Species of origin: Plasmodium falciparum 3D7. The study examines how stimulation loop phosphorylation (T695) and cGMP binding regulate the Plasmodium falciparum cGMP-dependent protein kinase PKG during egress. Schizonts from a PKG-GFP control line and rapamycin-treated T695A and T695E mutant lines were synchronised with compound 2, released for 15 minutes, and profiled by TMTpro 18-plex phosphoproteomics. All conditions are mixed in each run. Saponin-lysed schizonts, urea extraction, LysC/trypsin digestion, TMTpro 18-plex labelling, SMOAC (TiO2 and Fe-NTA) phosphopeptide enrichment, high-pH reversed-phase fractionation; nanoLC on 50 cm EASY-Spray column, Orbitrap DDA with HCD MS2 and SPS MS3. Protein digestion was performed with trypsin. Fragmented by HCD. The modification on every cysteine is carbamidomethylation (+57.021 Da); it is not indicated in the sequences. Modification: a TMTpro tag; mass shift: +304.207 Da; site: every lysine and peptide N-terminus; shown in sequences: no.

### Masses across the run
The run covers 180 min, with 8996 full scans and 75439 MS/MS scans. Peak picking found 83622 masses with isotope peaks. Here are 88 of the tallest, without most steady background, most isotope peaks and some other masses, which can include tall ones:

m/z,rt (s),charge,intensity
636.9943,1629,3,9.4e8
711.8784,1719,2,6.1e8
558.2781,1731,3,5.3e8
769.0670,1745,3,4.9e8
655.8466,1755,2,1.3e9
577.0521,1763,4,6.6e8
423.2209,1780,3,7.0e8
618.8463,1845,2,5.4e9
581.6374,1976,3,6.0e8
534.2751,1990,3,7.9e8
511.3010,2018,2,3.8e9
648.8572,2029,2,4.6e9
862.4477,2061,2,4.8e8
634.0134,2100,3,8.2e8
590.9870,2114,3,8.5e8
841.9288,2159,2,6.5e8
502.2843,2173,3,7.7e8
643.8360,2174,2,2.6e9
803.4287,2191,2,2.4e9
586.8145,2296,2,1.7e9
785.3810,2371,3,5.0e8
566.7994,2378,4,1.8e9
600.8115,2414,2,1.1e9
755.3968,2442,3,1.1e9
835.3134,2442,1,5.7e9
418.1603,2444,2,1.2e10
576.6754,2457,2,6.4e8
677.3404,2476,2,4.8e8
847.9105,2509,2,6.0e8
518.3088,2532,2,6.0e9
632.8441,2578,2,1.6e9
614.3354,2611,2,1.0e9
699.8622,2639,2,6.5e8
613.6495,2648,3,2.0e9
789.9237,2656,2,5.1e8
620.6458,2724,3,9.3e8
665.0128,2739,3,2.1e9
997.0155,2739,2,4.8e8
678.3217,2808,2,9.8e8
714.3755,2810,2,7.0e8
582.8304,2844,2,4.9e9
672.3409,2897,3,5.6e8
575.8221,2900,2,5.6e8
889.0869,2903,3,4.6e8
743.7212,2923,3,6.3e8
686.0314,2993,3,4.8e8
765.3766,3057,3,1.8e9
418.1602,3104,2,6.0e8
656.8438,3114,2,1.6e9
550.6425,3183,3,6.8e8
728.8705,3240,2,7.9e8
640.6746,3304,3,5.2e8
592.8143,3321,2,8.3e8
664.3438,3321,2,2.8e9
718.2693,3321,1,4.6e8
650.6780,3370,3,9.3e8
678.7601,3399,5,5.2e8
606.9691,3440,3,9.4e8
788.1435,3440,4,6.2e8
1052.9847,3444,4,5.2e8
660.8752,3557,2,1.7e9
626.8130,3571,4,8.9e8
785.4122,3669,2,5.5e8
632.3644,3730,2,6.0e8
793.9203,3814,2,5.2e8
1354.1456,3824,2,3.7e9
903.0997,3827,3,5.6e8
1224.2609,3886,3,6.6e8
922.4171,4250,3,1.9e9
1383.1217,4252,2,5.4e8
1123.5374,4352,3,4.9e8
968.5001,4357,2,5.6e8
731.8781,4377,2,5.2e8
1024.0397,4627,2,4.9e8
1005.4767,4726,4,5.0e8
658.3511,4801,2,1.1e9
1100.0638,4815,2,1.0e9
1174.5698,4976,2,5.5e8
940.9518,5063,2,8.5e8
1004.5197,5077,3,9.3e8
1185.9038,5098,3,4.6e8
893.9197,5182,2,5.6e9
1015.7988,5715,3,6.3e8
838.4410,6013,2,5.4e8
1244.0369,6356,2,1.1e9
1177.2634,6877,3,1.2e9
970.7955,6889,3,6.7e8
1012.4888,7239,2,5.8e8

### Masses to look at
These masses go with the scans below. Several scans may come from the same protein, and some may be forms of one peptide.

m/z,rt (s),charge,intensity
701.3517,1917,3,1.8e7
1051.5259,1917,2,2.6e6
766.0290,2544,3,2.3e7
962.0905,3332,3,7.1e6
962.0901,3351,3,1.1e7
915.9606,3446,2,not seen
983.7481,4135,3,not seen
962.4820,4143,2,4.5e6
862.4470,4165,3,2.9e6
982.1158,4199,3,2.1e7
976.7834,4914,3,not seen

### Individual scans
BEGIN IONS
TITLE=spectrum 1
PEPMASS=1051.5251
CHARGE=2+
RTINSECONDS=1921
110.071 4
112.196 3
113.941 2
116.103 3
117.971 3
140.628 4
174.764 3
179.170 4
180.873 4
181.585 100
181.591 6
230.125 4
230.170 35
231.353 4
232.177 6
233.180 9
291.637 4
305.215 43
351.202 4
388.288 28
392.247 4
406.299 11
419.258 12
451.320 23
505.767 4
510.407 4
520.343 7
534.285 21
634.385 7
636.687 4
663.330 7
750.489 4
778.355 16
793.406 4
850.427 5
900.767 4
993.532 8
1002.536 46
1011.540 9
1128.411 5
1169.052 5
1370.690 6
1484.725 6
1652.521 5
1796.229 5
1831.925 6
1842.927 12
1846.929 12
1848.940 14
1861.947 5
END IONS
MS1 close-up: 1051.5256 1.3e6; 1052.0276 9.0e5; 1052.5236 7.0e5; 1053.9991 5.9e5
Putative IDs:
* NDEDCKNS(ph)K (99%)
From: Basal complex protein BCP1 (PF3D7_1436200, Q8ILA2)
Assignments:
ion	m/z
cleaved tag	305.215
b1	419.258
y1	451.320
y2-H3PO4	520.343
b2	534.285
y3-H3PO4	634.385
b3	663.330
b4	778.355
y8-H3PO4^2	793.406
prec-H3PO4^2	1002.536
b6	1370.690
b7	1484.725

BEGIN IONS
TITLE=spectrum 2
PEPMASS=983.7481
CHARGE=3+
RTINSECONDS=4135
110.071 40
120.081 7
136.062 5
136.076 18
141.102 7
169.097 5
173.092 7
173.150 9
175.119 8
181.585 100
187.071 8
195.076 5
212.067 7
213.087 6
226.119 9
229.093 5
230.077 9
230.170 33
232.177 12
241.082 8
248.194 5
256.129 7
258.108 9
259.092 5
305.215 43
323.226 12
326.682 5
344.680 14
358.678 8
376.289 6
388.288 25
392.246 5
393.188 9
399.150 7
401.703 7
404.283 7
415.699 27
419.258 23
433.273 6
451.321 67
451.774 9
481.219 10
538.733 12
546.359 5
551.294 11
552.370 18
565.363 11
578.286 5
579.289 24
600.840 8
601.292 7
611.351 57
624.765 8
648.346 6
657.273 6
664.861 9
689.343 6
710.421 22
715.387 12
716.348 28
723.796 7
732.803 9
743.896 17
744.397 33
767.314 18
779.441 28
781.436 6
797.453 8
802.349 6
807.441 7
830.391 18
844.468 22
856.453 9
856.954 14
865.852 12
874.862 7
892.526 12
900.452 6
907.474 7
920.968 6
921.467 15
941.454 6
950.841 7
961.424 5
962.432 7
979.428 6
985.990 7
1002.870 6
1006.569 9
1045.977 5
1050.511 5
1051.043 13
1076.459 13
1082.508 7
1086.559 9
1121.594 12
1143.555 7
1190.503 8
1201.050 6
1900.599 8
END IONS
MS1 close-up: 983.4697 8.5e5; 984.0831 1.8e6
Putative IDs:
* NCHNMDNGTDS(ph)VDNLS(ph)VCK picked at isotope +1 (65%)
* NCHNMDNGT(ph)DSVDNLS(ph)VCK picked at isotope +1 (30%)
From: Basal complex protein BCP1 (PF3D7_1436200, Q8ILA2)
Assignments, assuming the first:
ion	m/z
imm. H	110.071
cleaved tag	305.215
b3^2	358.678
b4^2	415.699
b1	419.258
y1	451.321
b5^2	481.219
b6^2	538.733
a2	551.294
b2	579.289
y2	611.351
y3	710.421
b3	716.348
b10-NH3^2	723.796
y4-H3PO4	779.441
b4	830.391
y5-H3PO4	892.526
b5	961.424
b5 13C	962.432
y6-H3PO4	1006.569
b6	1076.459
y7-H3PO4	1121.594
b7	1190.503

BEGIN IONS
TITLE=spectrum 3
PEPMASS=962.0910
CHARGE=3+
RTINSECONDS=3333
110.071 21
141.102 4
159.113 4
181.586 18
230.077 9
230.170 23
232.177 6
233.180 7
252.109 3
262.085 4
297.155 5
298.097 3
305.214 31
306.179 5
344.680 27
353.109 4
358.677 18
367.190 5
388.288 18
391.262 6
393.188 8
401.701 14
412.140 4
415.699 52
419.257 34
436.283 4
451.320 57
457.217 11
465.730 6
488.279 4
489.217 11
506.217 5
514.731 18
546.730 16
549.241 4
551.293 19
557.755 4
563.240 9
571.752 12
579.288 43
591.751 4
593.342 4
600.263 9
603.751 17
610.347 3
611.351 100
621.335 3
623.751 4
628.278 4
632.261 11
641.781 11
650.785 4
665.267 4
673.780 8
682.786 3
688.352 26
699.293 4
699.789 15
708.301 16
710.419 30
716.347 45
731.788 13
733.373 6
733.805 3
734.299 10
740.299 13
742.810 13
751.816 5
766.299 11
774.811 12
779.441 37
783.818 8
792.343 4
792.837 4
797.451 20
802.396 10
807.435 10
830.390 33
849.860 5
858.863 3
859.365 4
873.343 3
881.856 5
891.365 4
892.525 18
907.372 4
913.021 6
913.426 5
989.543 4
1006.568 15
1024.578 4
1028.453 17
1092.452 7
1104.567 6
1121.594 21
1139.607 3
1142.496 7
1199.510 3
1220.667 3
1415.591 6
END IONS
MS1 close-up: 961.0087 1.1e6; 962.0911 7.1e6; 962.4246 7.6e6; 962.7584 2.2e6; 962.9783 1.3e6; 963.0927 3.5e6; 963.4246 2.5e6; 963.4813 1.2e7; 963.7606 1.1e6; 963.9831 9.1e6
Putative IDs:
* NCHNM(ox)DNGTDS(ph)VDNLSVCK (50%)
* NCHNM(ox)DNGTDSVDNLS(ph)VCK (45%)
From: Basal complex protein BCP1 (PF3D7_1436200, Q8ILA2)
Assignments, assuming the first:
ion	m/z
imm. H	110.071
internal-DN	230.077
internal-HN	252.109
internal-NM(ox)	262.085
internal-CH	298.097
cleaved tag	305.214
y2^2	306.179
b3^2	358.677
a1	391.262
internal-CHN	412.140
b4^2	415.699
b1	419.257
y1	451.320
b5^2	489.217
b6^2	546.730
a2	551.293
b2	579.288
y2-H2O	593.342
b7^2	603.751
y2	611.351
b8-NH3^2	623.751
b8^2	632.261
b9-H2O^2	673.780
b9^2	682.786
a3	688.352
y3	710.419
b3	716.347
b10-NH3^2	731.788
b10^2	740.299
b11-H3PO4^2	774.811
y4-H2O	779.441
y4	797.451
a4	802.396
b4	830.390
b13-H3PO4^2	881.856
y5-H2O	892.525
b5-CH4SO	913.426
y6-H2O	1006.568
y6	1024.578
b6-CH4SO	1028.453
b6	1092.452
y7-H2O	1121.594
y7	1139.607
b7-CH4SO	1142.496
y8-H2O	1220.667
b10-CH4SO	1415.591

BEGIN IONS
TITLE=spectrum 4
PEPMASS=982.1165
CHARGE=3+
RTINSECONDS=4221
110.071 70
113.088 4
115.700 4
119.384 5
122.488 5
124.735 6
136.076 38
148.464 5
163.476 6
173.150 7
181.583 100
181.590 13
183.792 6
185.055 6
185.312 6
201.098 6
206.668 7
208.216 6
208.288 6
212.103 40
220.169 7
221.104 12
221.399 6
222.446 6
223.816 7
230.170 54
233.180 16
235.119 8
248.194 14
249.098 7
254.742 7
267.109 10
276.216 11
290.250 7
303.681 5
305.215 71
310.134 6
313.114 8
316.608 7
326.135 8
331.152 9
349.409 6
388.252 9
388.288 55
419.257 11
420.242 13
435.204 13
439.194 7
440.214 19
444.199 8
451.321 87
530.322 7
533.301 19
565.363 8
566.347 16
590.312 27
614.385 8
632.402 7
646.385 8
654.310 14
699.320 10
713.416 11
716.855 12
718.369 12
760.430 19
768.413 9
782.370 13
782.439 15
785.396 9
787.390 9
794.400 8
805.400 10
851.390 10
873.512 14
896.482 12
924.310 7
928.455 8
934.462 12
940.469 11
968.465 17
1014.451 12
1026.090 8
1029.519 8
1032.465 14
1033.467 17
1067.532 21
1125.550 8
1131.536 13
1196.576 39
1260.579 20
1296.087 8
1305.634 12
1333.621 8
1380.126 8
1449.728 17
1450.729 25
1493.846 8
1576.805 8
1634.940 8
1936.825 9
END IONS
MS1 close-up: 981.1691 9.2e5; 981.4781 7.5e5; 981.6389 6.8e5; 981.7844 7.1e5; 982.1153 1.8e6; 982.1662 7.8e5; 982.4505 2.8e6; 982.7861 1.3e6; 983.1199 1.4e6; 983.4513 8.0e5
Putative IDs:
* M(ox)SDQSYVEHPNIDNNS(ph)FDK (99%)
From: Basal complex protein BCP1 (PF3D7_1436200, Q8ILA2)
Assignments:
ion	m/z
imm. H	110.071
imm. Y	136.076
cleaved tag	305.215
internal-PNID	440.214
y1	451.321
y2	566.347
b3-CH4SO	590.312
b3	654.310
b9^2	699.320
y3	713.416
b4-CH4SO	718.369
b4	782.370
y4-H3PO4	782.439
b5-CH4SO	805.400
b5-H2O	851.390
y5-H3PO4	896.482
b6-CH4SO	968.465
b6-H2O	1014.451
b6	1032.465
b6 13C	1033.467
b7-CH4SO	1067.532
y7-H3PO4	1125.550
b7	1131.536
b8-CH4SO	1196.576
b8	1260.579
y10-H3PO4	1449.728
y10-H3PO4 13C	1450.729

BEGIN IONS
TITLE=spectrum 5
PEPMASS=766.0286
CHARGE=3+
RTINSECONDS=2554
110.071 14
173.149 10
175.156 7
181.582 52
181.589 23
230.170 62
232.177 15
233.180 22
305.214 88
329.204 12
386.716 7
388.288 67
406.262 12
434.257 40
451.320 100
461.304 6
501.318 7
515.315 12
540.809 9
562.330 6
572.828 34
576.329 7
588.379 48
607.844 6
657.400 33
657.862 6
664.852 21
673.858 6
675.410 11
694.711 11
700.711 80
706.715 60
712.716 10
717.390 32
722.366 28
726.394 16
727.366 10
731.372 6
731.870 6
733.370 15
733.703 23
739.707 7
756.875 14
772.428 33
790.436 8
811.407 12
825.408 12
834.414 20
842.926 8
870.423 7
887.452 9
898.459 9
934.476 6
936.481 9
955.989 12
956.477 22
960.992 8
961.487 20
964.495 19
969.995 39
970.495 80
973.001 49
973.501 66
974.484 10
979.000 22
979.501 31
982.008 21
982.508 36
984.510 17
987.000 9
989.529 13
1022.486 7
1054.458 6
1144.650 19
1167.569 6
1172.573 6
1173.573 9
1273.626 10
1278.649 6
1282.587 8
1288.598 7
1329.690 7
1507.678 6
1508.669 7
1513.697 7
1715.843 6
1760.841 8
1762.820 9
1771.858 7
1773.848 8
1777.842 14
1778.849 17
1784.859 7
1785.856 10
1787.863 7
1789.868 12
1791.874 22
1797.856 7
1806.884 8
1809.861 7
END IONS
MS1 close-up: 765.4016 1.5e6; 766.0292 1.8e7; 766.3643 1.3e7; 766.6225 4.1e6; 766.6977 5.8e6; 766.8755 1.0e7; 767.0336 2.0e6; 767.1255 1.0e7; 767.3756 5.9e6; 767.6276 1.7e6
Putative IDs:
* EKYDS(ph)DDS(ph)HK (99%)
From: Basal complex protein BCP1 (PF3D7_1436200, Q8ILA2)
Assignments:
ion	m/z
imm. H	110.071
cleaved tag	305.214
y3-H3PO4^2	329.204
y4-H3PO4^2	386.716
a1	406.262
b1	434.257
y1	451.320
b3^2	515.315
b4^2	572.828
y2	588.379
y3-H3PO4	657.400
b6-H3PO4^2	664.852
b7-H3PO4^2	722.366
prec-H3PO4^3	733.370
prec-H3PO4^3 13C	733.703
y4-H3PO4	772.428
y5-H3PO4	887.452
y6-H3PO4	1054.458
b4	1144.650

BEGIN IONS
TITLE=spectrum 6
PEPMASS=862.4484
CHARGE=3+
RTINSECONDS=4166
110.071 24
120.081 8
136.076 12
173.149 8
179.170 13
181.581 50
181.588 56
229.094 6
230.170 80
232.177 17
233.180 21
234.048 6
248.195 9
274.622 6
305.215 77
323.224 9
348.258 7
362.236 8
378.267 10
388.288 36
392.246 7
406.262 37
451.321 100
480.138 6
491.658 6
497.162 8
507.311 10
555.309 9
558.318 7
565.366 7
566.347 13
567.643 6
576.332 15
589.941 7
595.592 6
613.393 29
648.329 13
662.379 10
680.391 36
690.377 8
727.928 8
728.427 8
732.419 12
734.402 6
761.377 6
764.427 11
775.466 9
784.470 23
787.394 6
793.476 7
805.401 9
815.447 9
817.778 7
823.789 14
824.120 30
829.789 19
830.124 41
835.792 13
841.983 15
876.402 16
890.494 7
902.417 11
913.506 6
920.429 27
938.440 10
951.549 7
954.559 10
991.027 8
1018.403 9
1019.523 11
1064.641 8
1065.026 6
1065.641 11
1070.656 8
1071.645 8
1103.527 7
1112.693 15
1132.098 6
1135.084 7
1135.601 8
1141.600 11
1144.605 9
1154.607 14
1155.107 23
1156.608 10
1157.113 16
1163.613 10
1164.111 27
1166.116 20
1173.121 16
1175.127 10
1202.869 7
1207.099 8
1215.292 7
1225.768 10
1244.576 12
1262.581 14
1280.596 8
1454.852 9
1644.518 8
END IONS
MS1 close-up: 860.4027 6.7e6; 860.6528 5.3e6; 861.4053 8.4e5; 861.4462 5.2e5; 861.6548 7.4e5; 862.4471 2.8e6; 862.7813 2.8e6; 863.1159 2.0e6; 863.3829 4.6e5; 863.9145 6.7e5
Putative IDs:
* TTS(ph)NDDINDIKNDK (98%)
From: Basal complex protein BCP1 (PF3D7_1436200, Q8ILA2)
Assignments:
ion	m/z
cleaved tag	305.215
a1	378.267
b1	406.262
y1	451.321
b2	507.311
y2	566.347
b3-H3PO4	576.332
y5^2	613.393
y3-H2O	662.379
y3	680.391
b4-H3PO4	690.377
y7^2	727.928
y7^2 13C	728.427
y8-H2O^2	775.466
y8^2	784.470
b5-H3PO4	805.401
prec-H3PO4^3	829.789
prec-H3PO4^3 13C	830.124
y9^2	841.983
y10-H2O^2	890.494
b6-H3PO4	920.429
y12-H3PO4^2	991.027
b6	1018.403
y4	1112.693
y5	1225.768
b9-H3PO4	1262.581
y7	1454.852

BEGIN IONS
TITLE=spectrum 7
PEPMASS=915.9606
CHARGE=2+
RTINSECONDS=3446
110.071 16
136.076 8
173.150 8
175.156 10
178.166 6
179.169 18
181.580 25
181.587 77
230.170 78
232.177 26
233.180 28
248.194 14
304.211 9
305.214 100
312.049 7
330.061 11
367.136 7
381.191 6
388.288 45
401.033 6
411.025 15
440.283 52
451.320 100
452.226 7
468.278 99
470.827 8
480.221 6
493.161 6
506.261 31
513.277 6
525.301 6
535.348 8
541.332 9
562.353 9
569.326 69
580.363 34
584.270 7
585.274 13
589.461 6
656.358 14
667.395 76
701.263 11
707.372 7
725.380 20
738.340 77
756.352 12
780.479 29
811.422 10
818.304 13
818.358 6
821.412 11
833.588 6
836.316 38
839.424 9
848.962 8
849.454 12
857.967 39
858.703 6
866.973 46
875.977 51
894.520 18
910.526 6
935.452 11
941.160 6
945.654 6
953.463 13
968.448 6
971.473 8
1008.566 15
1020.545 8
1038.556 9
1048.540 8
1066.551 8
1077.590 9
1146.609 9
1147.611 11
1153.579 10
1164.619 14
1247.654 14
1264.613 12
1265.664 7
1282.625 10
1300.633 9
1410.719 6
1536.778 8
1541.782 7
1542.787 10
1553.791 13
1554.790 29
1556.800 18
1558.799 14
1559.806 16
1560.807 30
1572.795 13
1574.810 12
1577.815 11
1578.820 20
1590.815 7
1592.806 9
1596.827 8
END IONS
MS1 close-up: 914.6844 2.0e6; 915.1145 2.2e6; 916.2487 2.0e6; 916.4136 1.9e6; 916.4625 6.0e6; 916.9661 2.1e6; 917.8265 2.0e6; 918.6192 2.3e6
Putative IDs:
* YTSS(ph)NNLSEK (99%)
From: Basal complex protein BCP1 (PF3D7_1436200, Q8ILA2)
Assignments:
ion	m/z
imm. Y	136.076
cleaved tag	305.214
a1	440.283
y1	451.320
b1	468.278
a2	541.332
y2-H2O	562.353
b2	569.326
y2	580.363
b3	656.358
y3	667.395
b4-H3PO4	725.380
y4	780.479
b5-H3PO4	839.424
prec-H3PO4^2	866.973
y5	894.520
b6-H3PO4	953.463
y6	1008.566
b7-H3PO4	1066.551
y7-H3PO4	1077.590
b8-H3PO4	1153.579
y8-H3PO4	1164.619
y9-H3PO4	1265.664
b9-H3PO4	1282.625

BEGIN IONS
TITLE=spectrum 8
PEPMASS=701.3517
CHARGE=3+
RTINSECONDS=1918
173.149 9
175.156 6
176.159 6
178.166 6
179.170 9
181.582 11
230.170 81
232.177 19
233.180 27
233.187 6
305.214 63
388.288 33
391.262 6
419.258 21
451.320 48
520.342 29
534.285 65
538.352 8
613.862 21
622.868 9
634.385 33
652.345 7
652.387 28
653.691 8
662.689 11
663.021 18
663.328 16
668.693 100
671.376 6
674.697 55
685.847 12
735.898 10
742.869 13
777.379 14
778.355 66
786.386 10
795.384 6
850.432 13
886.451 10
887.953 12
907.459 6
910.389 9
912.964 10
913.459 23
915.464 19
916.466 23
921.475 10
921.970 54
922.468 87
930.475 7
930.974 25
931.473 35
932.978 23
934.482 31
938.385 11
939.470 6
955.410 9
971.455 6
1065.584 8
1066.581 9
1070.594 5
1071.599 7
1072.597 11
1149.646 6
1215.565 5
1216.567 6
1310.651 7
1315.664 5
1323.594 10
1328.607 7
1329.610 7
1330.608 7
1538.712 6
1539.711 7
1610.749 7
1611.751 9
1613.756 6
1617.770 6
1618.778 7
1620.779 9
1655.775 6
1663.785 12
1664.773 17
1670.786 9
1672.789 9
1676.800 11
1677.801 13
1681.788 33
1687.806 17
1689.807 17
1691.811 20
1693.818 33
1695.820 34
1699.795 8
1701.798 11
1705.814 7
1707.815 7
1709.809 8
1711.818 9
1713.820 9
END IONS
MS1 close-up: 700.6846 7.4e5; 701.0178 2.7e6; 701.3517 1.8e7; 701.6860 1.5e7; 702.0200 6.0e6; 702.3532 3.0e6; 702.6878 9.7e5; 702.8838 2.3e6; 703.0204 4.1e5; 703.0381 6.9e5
The same neutral mass as scan 1, in a different charge state and at about the same time. Shared peaks include that scan's b1, b2, b3, b4 and y1.
Putative IDs:
* NDEDCKNS(ph)K (99%)
From: Basal complex protein BCP1 (PF3D7_1436200, Q8ILA2)
Assignments:
ion	m/z
cleaved tag	305.214
a1	391.262
b1	419.258
y1	451.320
y2-H3PO4	520.342
b2	534.285
y5-H3PO4^2	613.862
y3-H3PO4	634.385
b3	663.328
prec-H3PO4^3	668.693
y6-H3PO4^2	671.376
b6^2	685.847
y7-H3PO4^2	735.898
b7^2	742.869
b8-H3PO4^2	777.379
b4	778.355
a5	910.389
b5	938.385

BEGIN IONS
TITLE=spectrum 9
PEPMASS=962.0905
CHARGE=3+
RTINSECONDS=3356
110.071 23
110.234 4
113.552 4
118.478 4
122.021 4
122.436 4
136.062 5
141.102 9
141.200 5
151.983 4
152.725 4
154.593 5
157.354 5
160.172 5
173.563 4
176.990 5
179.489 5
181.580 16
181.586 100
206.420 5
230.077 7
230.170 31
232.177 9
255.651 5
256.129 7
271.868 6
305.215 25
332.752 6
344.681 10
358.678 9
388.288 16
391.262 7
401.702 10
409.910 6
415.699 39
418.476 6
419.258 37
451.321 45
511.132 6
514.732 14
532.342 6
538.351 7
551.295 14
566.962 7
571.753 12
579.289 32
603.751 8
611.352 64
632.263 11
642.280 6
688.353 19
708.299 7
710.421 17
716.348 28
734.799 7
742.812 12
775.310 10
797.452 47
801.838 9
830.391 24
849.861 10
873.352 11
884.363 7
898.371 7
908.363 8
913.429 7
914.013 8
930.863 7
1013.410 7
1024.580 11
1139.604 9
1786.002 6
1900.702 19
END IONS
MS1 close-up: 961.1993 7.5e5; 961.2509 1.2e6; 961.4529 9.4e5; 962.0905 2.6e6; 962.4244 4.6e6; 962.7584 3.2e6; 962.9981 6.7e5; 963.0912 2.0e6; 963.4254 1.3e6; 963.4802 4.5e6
Putative IDs:
* NCHNM(ox)DNGTDS(ph)VDNLSVCK (65%)
* NCHNM(ox)DNGT(ph)DSVDNLSVCK (35%)
From: Basal complex protein BCP1 (PF3D7_1436200, Q8ILA2)
Assignments, assuming the first:
ion	m/z
imm. H	110.071
internal-DN	230.077
cleaved tag	305.215
b3^2	358.678
a1	391.262
b4^2	415.699
b1	419.258
y1	451.321
a2	551.295
b2	579.289
b7^2	603.751
y2	611.352
b8^2	632.263
a3	688.353
y3	710.421
b3	716.348
y4	797.452
b4	830.391
b5-CH4SO	913.429
y6	1024.580
y7	1139.604

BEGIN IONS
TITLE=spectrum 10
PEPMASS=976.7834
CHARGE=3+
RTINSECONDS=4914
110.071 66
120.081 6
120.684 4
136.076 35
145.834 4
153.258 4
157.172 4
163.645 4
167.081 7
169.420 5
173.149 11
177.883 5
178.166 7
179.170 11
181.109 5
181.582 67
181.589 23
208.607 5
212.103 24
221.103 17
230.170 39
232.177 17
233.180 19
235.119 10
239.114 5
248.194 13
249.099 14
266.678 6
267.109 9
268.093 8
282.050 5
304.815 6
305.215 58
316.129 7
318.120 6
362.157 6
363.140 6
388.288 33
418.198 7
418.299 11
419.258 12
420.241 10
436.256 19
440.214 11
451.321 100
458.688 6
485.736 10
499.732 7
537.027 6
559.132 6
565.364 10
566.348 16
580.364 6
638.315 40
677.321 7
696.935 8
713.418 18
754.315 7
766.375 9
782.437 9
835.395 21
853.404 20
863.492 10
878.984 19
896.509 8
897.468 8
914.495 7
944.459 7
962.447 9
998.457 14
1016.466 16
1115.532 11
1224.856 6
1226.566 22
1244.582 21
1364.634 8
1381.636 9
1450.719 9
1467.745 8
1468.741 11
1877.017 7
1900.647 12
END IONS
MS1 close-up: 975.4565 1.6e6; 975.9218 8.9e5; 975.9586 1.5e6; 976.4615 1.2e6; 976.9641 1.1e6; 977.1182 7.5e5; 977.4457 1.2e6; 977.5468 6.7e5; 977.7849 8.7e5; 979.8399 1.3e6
Compared with scan 4, the neutral mass is about 16.00 Da lighter. Recurring here: that scan's y1, y2 and y3. Shifted by that mass: that scan's b3 to 638.315, b4 to 766.375, b6 to 1016.466, b7 to 1115.532, b8 to 1244.582.
Putative IDs:
* MSDQSYVEHPNIDNNS(ph)FDK (98%)
From: Basal complex protein BCP1 (PF3D7_1436200, Q8ILA2)
Assignments:
ion	m/z
imm. H	110.071
imm. F	120.081
imm. Y	136.076
cleaved tag	305.215
b1	436.256
internal-PNID	440.214
y1	451.321
y2	566.348
b3	638.315
y3	713.418
b4	766.375
y4-H3PO4	782.437
b5-H2O	835.395
b5	853.404
b6-H2O	998.457
b6	1016.466
b7	1115.532
b8-H2O	1226.566
b8	1244.582
b9	1381.636

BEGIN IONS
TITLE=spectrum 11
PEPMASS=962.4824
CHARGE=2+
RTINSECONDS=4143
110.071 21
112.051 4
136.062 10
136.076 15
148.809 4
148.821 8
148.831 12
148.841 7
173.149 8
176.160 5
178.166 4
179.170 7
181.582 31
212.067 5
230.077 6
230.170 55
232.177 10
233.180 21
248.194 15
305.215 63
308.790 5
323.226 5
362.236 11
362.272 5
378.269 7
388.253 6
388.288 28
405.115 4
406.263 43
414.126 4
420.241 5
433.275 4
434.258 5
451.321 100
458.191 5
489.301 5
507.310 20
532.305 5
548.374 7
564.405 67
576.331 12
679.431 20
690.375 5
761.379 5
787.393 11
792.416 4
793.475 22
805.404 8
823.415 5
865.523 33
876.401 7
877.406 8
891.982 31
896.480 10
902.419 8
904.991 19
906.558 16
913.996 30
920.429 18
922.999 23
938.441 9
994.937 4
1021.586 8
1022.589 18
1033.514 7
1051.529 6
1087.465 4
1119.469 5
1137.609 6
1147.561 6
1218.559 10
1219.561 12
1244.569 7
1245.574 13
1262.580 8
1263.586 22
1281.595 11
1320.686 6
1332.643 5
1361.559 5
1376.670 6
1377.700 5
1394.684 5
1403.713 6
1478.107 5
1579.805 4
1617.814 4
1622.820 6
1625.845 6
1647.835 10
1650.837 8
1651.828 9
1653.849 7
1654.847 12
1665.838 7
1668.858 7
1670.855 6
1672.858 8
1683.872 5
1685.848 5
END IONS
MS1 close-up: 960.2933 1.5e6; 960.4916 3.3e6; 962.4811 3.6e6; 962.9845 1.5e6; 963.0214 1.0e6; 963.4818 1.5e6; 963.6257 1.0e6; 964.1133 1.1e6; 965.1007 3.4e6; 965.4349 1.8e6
Against scan 6, this peptide measures about 661.37 Da lighter. Shared peaks include that scan's b1, b2 and y1. Shifted by that mass: that scan's y5 to 564.405 (y2 here), y7 to 793.475 (y4 here).
Putative IDs:
* TTS(ph)NDDINDIK (98%)
From: Basal complex protein BCP1 (PF3D7_1436200, Q8ILA2)
Assignments:
ion	m/z
cleaved tag	305.215
a1	378.269
b1	406.263
y1	451.321
internal-NDDI	458.191
b2-H2O	489.301
b2	507.310
y2	564.405
b3-H3PO4	576.331
y3	679.431
b4-H3PO4	690.375
y4	793.475
b5-H3PO4	805.404
y5	906.558
b6-H3PO4	920.429
y6	1021.586
b7-H3PO4	1033.514
b8-H3PO4	1147.561
b9-H3PO4	1262.580

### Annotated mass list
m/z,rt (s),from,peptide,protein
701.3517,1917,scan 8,NDEDCKNS(ph)K,Basal complex protein BCP1 (Q8ILA2)
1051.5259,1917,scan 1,NDEDCKNS(ph)K,Basal complex protein BCP1 (Q8ILA2)
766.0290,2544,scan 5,EKYDS(ph)DDS(ph)HK,Basal complex protein BCP1 (Q8ILA2)
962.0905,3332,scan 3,NCHNM(ox)DNGTDS(ph)VDNLSVCK (site uncertain),Basal complex protein BCP1 (Q8ILA2)
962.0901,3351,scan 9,NCHNM(ox)DNGTDS(ph)VDNLSVCK (site uncertain),Basal complex protein BCP1 (Q8ILA2)
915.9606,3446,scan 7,YTSS(ph)NNLSEK,Basal complex protein BCP1 (Q8ILA2)
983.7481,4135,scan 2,NCHNMDNGTDS(ph)VDNLS(ph)VCK picked at isotope +1 (site uncertain),Basal complex protein BCP1 (Q8ILA2)
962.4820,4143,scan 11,TTS(ph)NDDINDIK,Basal complex protein BCP1 (Q8ILA2)
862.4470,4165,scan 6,TTS(ph)NDDINDIKNDK,Basal complex protein BCP1 (Q8ILA2)
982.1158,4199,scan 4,M(ox)SDQSYVEHPNIDNNS(ph)FDK,Basal complex protein BCP1 (Q8ILA2)
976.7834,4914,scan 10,MSDQSYVEHPNIDNNS(ph)FDK,Basal complex protein BCP1 (Q8ILA2)

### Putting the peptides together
- Scans 1, 2, 3, 4, 5, 6, 7, 8, 9, 10 and 11: 7 peptides of Basal complex protein BCP1 (PF3D7_1436200, Q8ILA2). These scans cover residues 205-224, 378-391, 441-459, 517-525 and 584-602 of its 2269 residues.